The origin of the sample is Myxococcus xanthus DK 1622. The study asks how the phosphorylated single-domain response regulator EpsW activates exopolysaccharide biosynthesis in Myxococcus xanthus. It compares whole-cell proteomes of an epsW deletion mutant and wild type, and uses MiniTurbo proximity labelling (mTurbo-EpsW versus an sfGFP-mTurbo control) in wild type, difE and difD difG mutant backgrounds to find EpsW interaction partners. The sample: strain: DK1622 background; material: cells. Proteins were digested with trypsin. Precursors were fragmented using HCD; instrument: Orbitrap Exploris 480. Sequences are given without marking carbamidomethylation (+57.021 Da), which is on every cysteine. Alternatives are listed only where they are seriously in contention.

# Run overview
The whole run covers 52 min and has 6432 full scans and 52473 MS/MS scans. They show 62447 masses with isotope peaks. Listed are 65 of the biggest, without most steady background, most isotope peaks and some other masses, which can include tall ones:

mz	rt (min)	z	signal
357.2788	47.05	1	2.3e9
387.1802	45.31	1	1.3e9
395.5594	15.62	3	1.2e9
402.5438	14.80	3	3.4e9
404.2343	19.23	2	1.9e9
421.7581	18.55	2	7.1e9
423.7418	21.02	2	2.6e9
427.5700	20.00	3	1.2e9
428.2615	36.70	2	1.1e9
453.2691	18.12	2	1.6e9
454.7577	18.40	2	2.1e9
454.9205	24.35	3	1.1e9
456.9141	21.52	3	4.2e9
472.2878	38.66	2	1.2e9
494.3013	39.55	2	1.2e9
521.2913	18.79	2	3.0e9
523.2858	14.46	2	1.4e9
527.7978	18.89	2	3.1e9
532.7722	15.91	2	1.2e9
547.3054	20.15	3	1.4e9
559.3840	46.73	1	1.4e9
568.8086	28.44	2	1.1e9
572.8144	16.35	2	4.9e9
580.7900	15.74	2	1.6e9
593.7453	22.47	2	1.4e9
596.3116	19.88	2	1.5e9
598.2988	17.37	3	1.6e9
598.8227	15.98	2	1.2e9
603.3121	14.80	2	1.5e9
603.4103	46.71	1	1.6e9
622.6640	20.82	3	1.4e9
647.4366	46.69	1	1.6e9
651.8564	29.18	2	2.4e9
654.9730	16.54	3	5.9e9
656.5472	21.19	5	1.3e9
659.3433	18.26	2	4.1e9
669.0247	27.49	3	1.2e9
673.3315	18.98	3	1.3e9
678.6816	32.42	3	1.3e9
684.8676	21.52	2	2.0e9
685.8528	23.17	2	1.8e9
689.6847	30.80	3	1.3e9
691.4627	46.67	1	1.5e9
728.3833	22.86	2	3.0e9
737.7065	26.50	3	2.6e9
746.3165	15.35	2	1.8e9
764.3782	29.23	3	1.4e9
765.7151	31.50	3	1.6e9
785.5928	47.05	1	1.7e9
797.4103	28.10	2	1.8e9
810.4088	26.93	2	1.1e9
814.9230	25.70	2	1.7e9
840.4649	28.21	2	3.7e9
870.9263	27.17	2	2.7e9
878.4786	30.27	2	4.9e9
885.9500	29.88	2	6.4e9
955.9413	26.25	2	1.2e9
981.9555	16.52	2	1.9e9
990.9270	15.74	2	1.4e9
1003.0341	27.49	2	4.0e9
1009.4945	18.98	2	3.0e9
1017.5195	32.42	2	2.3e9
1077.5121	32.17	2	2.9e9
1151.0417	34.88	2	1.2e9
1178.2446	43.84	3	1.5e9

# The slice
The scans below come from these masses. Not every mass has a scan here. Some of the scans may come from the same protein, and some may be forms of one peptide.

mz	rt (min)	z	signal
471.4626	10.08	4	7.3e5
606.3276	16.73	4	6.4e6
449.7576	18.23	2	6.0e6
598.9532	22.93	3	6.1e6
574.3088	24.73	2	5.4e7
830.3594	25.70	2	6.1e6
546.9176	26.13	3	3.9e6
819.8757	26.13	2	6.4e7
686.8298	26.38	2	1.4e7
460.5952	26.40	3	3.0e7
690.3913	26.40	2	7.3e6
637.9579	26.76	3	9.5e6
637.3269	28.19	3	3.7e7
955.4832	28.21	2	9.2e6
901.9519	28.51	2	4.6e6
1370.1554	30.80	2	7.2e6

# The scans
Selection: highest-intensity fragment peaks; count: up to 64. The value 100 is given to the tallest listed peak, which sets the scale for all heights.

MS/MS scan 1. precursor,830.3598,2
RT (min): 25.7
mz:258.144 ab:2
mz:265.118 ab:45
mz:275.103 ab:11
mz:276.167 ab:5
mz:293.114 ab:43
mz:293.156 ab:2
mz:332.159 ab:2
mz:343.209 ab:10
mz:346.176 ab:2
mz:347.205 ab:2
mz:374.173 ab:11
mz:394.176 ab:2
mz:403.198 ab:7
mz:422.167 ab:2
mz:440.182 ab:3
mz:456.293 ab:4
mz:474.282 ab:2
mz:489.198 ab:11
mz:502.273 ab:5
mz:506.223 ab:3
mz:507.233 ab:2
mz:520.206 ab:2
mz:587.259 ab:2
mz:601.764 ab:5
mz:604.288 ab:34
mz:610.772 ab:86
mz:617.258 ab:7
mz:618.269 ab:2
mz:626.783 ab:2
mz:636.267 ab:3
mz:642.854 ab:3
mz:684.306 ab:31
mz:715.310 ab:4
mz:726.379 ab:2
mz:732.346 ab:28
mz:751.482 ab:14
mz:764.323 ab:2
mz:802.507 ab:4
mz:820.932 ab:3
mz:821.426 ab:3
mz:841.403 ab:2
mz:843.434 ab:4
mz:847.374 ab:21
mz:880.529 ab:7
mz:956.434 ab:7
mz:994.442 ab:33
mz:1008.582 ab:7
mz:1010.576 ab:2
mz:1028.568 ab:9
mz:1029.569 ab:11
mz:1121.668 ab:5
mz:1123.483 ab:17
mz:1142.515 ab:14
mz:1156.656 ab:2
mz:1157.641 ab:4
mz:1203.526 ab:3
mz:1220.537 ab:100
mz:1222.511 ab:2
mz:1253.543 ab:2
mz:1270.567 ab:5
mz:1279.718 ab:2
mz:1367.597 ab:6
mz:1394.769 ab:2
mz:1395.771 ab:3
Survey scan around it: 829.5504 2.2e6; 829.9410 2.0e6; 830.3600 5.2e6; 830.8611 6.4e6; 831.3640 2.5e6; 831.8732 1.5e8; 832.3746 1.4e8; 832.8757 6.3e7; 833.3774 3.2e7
Peptide: EYFPEFDQPCATR (confidence 99%)
From: FHA domain protein (MXAN_1361, Q1DCK5)
Fragment annotation: a2 at 265.12, b2-18 at 275.10, y2 at 276.17, b2 at 293.11, y3 at 347.21, int(FPE) at 374.17, b3-18 at 422.17, b3 at 440.18, int(PEFD) at 489.20, y4 at 507.23, int(EFDQ) at 520.21, y5-17 at 587.26, y10-18^2 at 601.76, y5 at 604.29, y10^2 at 610.77, int(PEFDQ) at 617.26, y11^2 at 684.31, y6 at 732.35, y7 at 847.37, y8 at 994.44, y9 at 1123.48, y10 at 1220.54, y11 at 1367.60

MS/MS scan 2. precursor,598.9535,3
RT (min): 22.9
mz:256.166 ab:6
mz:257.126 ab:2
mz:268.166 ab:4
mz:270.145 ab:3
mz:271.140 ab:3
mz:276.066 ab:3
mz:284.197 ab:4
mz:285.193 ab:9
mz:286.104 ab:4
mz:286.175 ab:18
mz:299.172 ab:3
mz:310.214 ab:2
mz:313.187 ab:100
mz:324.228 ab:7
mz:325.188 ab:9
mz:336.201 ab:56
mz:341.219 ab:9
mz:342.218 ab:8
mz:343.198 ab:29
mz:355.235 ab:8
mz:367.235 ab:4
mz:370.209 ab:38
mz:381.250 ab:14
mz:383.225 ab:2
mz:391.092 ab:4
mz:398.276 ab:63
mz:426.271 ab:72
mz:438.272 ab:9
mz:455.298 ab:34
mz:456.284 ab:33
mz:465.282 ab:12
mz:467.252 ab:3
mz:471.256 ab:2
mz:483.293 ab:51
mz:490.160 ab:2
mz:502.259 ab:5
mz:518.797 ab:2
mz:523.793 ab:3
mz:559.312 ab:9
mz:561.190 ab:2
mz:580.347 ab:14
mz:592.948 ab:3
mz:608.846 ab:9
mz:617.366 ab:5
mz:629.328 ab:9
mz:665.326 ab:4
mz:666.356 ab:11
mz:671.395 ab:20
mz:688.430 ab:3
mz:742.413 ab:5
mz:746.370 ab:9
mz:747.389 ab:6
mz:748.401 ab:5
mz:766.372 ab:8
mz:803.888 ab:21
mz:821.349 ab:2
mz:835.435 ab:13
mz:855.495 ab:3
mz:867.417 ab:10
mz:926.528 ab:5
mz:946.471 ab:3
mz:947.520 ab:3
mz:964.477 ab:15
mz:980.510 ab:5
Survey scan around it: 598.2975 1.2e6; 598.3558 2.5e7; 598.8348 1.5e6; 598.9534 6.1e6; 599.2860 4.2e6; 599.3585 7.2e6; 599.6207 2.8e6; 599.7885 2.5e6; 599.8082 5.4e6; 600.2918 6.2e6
Peptide: STDCDVALFDPGVSRR (confidence 99%)
From: FHA domain protein (MXAN_1361, Q1DCK5)
Fragment annotation: b3-18 at 286.10, y6^2 at 336.20, y8^2 at 467.25, y9^2 at 523.79, y10^2 at 559.31, precursor-18^3 at 592.95, y11^2 at 608.85, y12^2 at 666.36, y6 at 671.40, y13^2 at 746.37, y14^2 at 803.89
Likely also present: FALTTYPETR (2+), giving y4 at 502.26, y5 at 665.33, y6 at 766.37, y7 at 867.42, y8 at 980.51

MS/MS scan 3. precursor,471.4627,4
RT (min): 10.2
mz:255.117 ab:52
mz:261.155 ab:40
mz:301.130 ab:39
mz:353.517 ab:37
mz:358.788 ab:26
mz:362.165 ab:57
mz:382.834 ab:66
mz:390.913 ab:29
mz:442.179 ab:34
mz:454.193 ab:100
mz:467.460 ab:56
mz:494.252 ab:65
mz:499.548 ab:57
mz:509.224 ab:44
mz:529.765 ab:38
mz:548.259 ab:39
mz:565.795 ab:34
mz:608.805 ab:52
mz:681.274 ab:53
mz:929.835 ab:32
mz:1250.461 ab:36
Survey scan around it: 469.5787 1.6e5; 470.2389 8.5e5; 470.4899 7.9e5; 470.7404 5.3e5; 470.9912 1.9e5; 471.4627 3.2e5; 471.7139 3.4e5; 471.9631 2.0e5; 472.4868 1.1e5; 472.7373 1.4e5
Peptide: unidentified

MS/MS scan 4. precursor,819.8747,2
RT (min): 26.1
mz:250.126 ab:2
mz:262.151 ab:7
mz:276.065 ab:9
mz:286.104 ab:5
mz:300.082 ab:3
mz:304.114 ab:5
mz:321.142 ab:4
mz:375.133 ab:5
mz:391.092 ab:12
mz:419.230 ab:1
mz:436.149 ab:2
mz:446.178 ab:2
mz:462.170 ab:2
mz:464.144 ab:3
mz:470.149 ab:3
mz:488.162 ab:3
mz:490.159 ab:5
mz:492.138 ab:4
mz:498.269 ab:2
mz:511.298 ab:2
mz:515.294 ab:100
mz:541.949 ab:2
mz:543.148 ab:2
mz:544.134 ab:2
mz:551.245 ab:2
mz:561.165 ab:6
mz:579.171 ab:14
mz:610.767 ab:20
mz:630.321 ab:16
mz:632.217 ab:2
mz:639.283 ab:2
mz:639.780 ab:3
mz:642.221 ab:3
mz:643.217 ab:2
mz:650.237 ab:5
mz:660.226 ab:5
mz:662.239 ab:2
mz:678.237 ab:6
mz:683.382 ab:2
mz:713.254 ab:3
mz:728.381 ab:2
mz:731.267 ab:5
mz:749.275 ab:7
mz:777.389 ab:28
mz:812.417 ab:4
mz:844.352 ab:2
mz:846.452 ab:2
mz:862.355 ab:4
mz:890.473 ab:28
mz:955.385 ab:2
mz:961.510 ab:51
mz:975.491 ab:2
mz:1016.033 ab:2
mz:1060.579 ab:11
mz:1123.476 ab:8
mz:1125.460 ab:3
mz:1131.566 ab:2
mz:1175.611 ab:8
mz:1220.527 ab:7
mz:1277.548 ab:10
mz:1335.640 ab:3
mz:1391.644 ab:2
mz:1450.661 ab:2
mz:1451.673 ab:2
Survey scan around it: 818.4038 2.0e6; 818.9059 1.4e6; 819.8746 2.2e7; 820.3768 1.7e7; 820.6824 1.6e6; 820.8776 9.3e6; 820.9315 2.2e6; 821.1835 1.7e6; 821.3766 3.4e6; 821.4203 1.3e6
Peptide: STDCDVALFDPGVSR (confidence 99%)
From: FHA domain protein (MXAN_1361, Q1DCK5)
Fragment annotation: y2 at 262.15, int(DC) at 276.07, b3-18 at 286.10, b3 at 304.11, int(CDV) at 375.13, int(DCD) at 391.09, a4 at 436.15, b4 at 464.14, int(DCDV) at 490.16, int(TDCD) at 492.14, y5-17 at 498.27, y5 at 515.29, b5-18 at 561.17, b5 at 579.17, y6 at 630.32, b6-18 at 660.23, b6 at 678.24, b7-18 at 731.27, b7 at 749.28, y7 at 777.39, b8-18 at 844.35, b8 at 862.36, y8 at 890.47, y9 at 961.51, y10 at 1060.58, y11 at 1175.61, y12 at 1335.64, y13 at 1450.66, y13 isotope at 1451.67
Likely also present: RGQGPETTIVHHAAPAPVAASVGVEYTAPAAPR (4+), giving y5 at 511.30, y7 at 683.38, y8 at 846.45, y9 at 975.49

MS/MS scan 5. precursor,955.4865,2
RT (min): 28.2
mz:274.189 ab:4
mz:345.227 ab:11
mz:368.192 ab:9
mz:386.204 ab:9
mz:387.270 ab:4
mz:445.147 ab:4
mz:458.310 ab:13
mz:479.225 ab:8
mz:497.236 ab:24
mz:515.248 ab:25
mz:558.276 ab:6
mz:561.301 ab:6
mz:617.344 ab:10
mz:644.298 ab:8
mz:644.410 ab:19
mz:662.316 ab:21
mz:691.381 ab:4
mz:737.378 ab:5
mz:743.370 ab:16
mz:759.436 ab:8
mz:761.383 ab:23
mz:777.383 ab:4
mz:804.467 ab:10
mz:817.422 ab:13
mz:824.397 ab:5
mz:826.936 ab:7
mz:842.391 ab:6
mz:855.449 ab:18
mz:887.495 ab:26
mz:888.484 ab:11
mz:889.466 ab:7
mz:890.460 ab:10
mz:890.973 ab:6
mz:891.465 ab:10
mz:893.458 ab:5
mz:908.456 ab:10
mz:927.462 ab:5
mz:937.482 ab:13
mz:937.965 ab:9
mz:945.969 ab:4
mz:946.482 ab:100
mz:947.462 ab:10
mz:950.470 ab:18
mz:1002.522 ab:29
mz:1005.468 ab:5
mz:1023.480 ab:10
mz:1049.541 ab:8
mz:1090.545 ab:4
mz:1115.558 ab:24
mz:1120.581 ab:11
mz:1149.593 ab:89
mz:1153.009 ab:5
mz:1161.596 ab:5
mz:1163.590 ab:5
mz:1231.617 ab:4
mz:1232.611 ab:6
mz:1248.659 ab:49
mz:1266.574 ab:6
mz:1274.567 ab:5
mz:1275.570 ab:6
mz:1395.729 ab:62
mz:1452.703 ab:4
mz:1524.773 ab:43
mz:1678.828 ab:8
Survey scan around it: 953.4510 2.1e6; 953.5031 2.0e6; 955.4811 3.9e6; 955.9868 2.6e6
Peptide: EAGKEFVFDQDSVLIGR (confidence 99%)
From: FHA domain protein (MXAN_1361, Q1DCK5)
Fragment annotation: y3 at 345.23, b4-18 at 368.19, b4 at 386.20, y4 at 458.31, b5-18 at 497.24, b5 at 515.25, y6 at 644.41, b6 at 662.32, b7-18 at 743.37, y7 at 759.44, b7 at 761.38, y14^2 at 826.94, y15^2 at 855.45, y8 at 887.50, y16^2 at 890.97, b8 at 908.46, precursor-18^2 at 946.48, y9 at 1002.52, b9-18 at 1005.47, b9 at 1023.48, y10 at 1149.59, y11 at 1248.66, b11 at 1266.57, y12 at 1395.73, y13 at 1524.77, b15 at 1678.83

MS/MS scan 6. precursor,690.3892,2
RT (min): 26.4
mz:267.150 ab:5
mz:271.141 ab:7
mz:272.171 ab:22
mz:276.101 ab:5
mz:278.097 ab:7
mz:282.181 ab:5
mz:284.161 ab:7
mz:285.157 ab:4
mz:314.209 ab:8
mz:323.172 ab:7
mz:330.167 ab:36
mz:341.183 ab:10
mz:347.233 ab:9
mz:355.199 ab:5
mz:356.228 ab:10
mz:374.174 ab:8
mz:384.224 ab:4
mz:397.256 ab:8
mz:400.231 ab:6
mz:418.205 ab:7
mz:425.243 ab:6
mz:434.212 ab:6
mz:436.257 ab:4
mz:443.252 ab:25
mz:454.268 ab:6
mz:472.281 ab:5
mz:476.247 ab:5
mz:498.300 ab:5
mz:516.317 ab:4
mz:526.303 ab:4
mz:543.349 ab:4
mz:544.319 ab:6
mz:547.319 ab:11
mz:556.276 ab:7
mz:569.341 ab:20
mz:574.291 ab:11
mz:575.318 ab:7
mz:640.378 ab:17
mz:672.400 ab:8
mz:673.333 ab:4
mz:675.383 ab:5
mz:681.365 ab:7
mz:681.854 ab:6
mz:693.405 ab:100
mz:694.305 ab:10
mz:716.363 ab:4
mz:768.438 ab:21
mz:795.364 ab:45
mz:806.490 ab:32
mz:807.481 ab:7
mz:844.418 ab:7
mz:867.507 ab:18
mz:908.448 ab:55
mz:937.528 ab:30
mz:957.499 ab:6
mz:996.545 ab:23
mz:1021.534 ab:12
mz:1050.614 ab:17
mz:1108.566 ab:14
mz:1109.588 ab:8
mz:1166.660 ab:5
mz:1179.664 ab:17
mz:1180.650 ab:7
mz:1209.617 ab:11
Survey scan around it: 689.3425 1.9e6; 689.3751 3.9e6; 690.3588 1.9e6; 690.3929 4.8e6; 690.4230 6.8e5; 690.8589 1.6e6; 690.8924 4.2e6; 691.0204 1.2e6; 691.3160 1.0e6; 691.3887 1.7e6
Peptide: SIELMIPAQHLK (confidence 99%)
From: FHA domain protein (MXAN_1361, Q1DCK5)
Fragment annotation: int(IPA) at 282.18, b3 at 330.17, int(ELM) at 374.17, y3 at 397.26, b4-18 at 425.24, b4 at 443.25, b5-18 at 556.28, b5 at 574.29, y6 at 693.41, y7 at 806.49, y8 at 937.53, y9 at 1050.61, y10 at 1179.66
Likely also present: VATSILTFEGEGR (2+), giving y4 at 418.21, b5 at 472.28, y7 at 795.36, y8 at 908.45, y9 at 1021.53, y10 at 1108.57, y11 at 1209.62

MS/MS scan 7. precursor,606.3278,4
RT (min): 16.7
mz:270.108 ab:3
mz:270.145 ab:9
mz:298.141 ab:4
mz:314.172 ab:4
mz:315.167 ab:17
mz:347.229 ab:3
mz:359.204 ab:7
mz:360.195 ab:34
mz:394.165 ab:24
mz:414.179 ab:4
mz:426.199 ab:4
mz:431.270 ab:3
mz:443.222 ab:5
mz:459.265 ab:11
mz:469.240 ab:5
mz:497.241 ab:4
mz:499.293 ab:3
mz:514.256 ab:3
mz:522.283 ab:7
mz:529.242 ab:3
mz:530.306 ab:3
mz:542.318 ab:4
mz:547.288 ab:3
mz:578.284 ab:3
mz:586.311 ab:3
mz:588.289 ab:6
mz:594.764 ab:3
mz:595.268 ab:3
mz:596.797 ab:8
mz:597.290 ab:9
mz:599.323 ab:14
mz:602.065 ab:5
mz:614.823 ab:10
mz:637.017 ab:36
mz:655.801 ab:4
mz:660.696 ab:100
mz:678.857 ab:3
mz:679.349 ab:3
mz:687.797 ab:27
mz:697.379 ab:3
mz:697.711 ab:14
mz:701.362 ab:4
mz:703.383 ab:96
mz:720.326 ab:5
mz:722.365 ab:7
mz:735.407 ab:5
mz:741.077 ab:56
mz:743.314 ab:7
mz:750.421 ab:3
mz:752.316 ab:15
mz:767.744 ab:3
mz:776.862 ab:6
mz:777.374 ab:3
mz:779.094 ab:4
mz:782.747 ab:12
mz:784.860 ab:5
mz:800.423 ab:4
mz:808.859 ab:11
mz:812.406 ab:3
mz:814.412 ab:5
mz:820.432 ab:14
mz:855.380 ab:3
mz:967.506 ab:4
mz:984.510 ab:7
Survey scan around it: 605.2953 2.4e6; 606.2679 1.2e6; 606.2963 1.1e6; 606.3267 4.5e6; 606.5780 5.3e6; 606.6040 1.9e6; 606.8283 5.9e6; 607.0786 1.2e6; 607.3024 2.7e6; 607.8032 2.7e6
Peptide: SNLQALRPVSQGQSGSRPAAIER (confidence 99%)
From: FHA domain protein (MXAN_1361, Q1DCK5)
Fragment annotation: b3-17 at 298.14, int(AIE) at 314.17, b3 at 315.17, b4-17 at 426.20, b4 at 443.22, int(PVSQG) at 469.24, y10^2 at 522.28, y16^3 at 547.29, y11^2 at 586.31, y17^3 at 599.32, precursor-17^4 at 602.07, y12^2 at 614.82, y18^3 at 637.02, y19^3 at 660.70, y13^2 at 678.86, y20^3 at 703.38, y14^2 at 722.37, y21^3 at 741.08, y22^3 at 779.09, y16^2 at 820.43
Likely also present: EFHVQVDPSR (2+), giving y3 at 359.20, b3 at 414.18, y6 at 701.36, y7 at 800.42

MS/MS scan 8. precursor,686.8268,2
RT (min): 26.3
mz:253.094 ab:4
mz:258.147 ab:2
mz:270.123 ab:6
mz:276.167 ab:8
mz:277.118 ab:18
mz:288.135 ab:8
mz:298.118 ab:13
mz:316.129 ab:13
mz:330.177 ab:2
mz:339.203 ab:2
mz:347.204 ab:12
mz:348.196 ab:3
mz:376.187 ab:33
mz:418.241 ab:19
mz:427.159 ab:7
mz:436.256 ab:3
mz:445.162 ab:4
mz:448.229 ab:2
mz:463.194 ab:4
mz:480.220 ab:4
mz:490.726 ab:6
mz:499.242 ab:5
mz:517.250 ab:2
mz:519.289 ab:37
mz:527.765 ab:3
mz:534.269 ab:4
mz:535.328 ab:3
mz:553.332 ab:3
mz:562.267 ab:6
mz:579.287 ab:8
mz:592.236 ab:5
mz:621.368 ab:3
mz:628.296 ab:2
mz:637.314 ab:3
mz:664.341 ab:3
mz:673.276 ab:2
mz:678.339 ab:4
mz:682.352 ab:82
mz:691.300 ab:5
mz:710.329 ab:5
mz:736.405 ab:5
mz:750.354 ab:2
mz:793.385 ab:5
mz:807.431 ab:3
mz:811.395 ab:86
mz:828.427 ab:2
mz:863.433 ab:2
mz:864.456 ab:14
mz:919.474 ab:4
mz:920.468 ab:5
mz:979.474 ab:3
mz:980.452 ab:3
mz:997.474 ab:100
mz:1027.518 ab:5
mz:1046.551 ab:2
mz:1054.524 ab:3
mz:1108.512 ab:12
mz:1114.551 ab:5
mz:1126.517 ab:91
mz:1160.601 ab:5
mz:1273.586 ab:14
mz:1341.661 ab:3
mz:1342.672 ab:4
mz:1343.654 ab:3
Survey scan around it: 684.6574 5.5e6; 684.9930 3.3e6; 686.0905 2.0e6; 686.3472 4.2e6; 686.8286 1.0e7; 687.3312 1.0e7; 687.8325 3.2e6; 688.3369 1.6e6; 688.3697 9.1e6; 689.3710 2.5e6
Peptide: VFEWEYTAATR (confidence 99%)
From: FHA domain protein (MXAN_1361, Q1DCK5)
Fragment annotation: y2 at 276.17, int(FE) at 277.12, int(EW-28) at 288.14, int(EW-18) at 298.12, int(EW) at 316.13, y3-17 at 330.18, y3 at 347.20, b3 at 376.19, y4 at 418.24, int(FEW) at 463.19, y8-17^2 at 490.73, y8^2 at 499.24, y5 at 519.29, a4 at 534.27, b4 at 562.27, int(FEWE) at 592.24, y10-18^2 at 628.30, y6-18 at 664.34, y6 at 682.35, y7-18 at 793.39, y7 at 811.40, y8-17 at 980.45, y8 at 997.47, y9-18 at 1108.51, y9 at 1126.52, y10 at 1273.59

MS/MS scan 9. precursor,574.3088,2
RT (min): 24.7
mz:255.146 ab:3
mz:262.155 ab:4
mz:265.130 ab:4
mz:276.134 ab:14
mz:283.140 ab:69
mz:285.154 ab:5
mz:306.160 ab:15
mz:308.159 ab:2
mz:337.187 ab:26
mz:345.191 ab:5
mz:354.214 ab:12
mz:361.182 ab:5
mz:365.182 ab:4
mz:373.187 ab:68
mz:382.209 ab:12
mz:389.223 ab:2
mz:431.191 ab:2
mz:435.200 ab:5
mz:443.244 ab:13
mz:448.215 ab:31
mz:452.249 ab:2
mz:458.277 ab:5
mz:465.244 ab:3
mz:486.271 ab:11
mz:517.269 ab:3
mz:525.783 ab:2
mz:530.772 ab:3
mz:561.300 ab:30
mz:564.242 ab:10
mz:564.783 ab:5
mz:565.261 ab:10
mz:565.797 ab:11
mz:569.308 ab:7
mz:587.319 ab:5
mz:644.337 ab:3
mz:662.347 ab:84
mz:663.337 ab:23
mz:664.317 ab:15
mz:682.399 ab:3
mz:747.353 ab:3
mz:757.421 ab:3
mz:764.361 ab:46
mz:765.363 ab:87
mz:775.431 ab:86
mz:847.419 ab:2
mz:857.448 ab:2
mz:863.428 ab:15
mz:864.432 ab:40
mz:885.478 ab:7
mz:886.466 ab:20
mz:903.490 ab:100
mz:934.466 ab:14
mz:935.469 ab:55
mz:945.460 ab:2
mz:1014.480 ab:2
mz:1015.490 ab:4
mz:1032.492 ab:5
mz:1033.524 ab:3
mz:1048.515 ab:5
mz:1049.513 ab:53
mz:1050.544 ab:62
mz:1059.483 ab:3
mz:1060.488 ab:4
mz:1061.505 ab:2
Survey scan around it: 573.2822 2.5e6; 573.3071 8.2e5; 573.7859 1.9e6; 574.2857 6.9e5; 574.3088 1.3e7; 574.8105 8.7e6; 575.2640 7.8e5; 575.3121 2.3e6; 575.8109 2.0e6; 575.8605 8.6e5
Peptide: PFQLTISEGR (confidence 99%)
From: FHA domain protein (MXAN_1361, Q1DCK5)
Fragment annotation: int(FQ) at 276.13, a3 at 345.19, y3 at 361.18, b3 at 373.19, y4-17 at 431.19, y8-18^2 at 443.24, y4 at 448.22, y8^2 at 452.25, a4 at 458.28, b4 at 486.27, y9-17^2 at 517.27, y9^2 at 525.78, y5 at 561.30, precursor-17^2 at 565.80, b5-18 at 569.31, b5 at 587.32, y6-18 at 644.34, y6 at 662.35, b6-18 at 682.40, y7-18 at 757.42, y7 at 775.43, y8-18 at 885.48, y8-17 at 886.47, y8 at 903.49, y9-17 at 1033.52

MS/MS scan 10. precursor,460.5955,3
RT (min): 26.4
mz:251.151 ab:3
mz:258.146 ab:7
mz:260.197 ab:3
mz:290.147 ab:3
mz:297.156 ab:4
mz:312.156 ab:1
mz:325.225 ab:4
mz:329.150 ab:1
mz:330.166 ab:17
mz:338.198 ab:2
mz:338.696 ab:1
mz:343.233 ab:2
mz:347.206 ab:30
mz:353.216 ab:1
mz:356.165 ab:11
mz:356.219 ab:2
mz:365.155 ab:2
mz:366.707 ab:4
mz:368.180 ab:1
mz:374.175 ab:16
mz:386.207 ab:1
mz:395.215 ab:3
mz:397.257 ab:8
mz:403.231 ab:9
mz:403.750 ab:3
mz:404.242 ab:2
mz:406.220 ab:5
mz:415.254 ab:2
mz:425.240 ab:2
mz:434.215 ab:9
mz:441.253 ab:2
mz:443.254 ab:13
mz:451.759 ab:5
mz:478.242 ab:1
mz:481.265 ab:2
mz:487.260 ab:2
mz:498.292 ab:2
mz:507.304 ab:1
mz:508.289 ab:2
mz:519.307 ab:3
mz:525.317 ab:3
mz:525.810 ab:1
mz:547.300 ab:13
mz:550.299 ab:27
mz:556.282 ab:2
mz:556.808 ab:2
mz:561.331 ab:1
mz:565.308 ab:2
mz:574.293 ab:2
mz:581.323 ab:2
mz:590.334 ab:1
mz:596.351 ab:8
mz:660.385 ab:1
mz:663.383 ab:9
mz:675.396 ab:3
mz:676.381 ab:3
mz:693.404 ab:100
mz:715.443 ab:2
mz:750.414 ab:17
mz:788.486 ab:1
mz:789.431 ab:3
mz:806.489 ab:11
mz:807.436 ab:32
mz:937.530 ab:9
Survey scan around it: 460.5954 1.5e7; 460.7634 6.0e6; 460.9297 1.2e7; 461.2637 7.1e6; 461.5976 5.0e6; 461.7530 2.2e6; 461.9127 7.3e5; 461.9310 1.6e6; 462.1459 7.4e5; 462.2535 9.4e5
The same neutral mass as scan 6, at another charge and at about the same time. Recurring here: scan 6's b3, b4, b5, y3, y6, y7 and y8.
Peptide: SIELMIPAQHLK (confidence 99%)
From: FHA domain protein (MXAN_1361, Q1DCK5)
Fragment annotation: int(HL) at 251.15, y2 at 260.20, int(PAQ) at 297.16, b3-18 at 312.16, b3 at 330.17, y6-17^2 at 338.70, y6^2 at 347.21, int(ELM-18) at 356.17, int(IEL) at 356.22, int(ELM) at 374.18, y3 at 397.26, y7^2 at 403.75, a4 at 415.25, b4-18 at 425.24, int(PAQH) at 434.22, b4 at 443.25, int(IELM) at 487.26, y4-18 at 507.30, y4-17 at 508.29, y4 at 525.32, y9^2 at 525.81, int(PAQHL) at 547.30, b5-18 at 556.28, b5 at 574.29, y10-18^2 at 581.32, y10^2 at 590.33, y5 at 596.35, y6-17 at 676.38, y6 at 693.40, y7 at 806.49, y8 at 937.53

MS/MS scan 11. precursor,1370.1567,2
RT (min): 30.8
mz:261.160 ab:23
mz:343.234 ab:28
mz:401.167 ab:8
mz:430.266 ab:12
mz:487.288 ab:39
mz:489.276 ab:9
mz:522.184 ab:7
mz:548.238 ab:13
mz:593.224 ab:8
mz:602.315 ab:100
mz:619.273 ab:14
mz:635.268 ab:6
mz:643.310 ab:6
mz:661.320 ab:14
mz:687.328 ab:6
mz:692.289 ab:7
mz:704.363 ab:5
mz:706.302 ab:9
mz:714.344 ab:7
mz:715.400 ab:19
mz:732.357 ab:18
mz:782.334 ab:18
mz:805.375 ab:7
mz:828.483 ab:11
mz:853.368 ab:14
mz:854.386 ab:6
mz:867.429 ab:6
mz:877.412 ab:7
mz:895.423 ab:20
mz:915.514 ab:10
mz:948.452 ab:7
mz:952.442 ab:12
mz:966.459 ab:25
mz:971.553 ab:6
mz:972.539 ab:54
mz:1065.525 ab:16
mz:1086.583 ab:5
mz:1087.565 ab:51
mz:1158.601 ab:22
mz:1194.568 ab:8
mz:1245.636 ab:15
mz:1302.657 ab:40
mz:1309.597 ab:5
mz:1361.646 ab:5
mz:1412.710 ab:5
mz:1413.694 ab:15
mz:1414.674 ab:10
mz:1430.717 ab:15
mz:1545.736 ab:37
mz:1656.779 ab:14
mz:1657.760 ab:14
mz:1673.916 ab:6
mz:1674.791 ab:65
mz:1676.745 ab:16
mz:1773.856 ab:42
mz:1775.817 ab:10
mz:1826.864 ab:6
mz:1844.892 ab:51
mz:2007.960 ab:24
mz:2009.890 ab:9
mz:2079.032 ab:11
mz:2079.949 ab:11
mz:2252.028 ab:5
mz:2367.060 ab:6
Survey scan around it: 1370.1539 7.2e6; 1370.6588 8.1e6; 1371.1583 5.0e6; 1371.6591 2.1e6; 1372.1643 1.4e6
Peptide: none found

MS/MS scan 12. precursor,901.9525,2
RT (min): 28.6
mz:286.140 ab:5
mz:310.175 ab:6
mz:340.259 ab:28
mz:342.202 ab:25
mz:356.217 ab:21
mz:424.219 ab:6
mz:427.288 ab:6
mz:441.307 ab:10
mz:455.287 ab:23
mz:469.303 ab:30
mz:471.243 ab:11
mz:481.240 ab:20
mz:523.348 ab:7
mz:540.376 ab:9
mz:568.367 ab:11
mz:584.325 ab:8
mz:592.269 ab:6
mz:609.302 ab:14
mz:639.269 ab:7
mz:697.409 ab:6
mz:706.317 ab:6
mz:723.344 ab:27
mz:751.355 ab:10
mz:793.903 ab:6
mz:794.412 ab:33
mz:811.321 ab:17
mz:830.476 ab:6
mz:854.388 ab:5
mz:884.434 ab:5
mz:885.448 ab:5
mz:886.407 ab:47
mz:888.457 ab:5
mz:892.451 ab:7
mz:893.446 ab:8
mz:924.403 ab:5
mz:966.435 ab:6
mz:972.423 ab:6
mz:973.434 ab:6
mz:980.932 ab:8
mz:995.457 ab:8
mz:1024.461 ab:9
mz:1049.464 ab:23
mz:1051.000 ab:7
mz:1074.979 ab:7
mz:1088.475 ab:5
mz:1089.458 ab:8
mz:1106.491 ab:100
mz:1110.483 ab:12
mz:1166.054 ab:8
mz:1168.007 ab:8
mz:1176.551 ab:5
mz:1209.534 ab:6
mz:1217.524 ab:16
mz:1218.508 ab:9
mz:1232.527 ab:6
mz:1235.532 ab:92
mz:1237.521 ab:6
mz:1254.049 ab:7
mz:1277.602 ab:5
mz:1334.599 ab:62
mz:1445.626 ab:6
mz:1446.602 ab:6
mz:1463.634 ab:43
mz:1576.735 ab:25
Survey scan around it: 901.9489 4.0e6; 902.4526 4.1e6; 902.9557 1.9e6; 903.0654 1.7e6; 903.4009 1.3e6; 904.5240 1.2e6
Peptide: LLLEVEGYYNQGNYK (confidence 99%)
From: FHA domain protein (MXAN_1361, Q1DCK5)
Fragment annotation: int(VEG) at 286.14, y2 at 310.18, b3 at 340.26, int(LEV) at 342.20, int(LLE) at 356.22, y3 at 424.22, a4 at 441.31, int(LLEV) at 455.29, b4 at 469.30, int(LEVE) at 471.24, y4 at 481.24, a5 at 540.38, b5 at 568.37, y5-17 at 592.27, y5 at 609.30, b6 at 697.41, y6-17 at 706.32, y6 at 723.34, y7 at 886.41, precursor-17^2 at 893.45, y8 at 1049.46, y9-17 at 1089.46, y9 at 1106.49, y10-18 at 1217.52, y10-17 at 1218.51, y10 at 1235.53, y11 at 1334.60, y12-18 at 1445.63, y12-17 at 1446.60, y12 at 1463.63, y13 at 1576.74
Likely also present: ELEDATSPMSHADLVDALGDEGYDR (3+), giving y5 at 639.27, y7 at 811.32, y8 at 924.40, y11 at 1209.53

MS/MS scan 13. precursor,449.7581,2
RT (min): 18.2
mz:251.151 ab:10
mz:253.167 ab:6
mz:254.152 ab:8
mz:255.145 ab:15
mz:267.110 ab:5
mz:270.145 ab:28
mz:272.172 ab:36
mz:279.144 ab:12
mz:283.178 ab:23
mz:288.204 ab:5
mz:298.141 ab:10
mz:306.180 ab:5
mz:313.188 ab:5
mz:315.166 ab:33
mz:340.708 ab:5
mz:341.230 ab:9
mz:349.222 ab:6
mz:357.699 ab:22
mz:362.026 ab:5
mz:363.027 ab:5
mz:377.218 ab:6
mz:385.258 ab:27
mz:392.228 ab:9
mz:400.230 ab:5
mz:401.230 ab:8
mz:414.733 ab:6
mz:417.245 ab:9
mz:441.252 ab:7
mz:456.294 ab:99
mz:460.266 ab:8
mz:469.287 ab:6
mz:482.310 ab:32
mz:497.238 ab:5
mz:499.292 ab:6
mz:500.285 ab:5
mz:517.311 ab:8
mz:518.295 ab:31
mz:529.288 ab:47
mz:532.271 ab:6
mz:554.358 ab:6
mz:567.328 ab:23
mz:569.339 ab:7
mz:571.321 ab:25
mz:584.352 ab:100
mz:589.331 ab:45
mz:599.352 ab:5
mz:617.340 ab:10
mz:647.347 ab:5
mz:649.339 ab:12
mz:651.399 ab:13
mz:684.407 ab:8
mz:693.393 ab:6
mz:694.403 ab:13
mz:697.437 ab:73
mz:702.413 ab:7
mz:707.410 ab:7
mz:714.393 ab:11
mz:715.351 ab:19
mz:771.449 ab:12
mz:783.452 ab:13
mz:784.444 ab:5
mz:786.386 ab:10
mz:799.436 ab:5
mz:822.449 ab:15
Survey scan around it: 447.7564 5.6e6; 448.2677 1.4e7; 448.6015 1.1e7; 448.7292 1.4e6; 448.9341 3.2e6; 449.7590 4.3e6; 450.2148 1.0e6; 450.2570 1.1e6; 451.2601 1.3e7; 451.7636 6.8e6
Peptide: SNLQALRP (confidence 99%)
From: FHA domain protein (MXAN_1361, Q1DCK5)
Fragment annotation: y2-17 at 255.15, y2 at 272.17, b3-17 at 298.14, int(LQA) at 313.19, b3 at 315.17, y6-17^2 at 340.71, int(ALR) at 341.23, y6^2 at 349.22, y3 at 385.26, b7^2 at 392.23, y4 at 456.29, int(QALR) at 469.29, b5-17 at 497.24, y5-17 at 567.33, y5 at 584.35, y6 at 697.44, b7 at 783.45

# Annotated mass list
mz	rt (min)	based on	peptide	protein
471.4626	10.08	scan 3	not assigned	-
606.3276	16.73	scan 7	SNLQALRPVSQGQSGSRPAAIER	FHA domain protein (Q1DCK5)
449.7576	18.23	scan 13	SNLQALRP	FHA domain protein (Q1DCK5)
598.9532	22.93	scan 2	STDCDVALFDPGVSRR	FHA domain protein (Q1DCK5)
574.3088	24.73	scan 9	PFQLTISEGR	FHA domain protein (Q1DCK5)
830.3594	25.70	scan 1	EYFPEFDQPCATR	FHA domain protein (Q1DCK5)
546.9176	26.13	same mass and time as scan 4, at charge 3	STDCDVALFDPGVSR	FHA domain protein (Q1DCK5)
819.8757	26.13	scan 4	STDCDVALFDPGVSR	FHA domain protein (Q1DCK5)
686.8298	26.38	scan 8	VFEWEYTAATR	FHA domain protein (Q1DCK5)
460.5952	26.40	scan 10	SIELMIPAQHLK	FHA domain protein (Q1DCK5)
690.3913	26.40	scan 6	SIELMIPAQHLK	FHA domain protein (Q1DCK5)
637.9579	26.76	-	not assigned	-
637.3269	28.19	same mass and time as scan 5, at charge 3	EAGKEFVFDQDSVLIGR	FHA domain protein (Q1DCK5)
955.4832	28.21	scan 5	EAGKEFVFDQDSVLIGR	FHA domain protein (Q1DCK5)
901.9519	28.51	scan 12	LLLEVEGYYNQGNYK	FHA domain protein (Q1DCK5)
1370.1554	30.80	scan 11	not assigned	-

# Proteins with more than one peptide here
- Scans 1, 2, 4, 5, 6, 7, 8, 9, 10, 12 and 13: 10 peptides of FHA domain protein (MXAN_1361, Q1DCK5). These scans cover residues 2-44, 156-178, 303-313, 353-364, 476-490 and 501-513 of its 523 residues.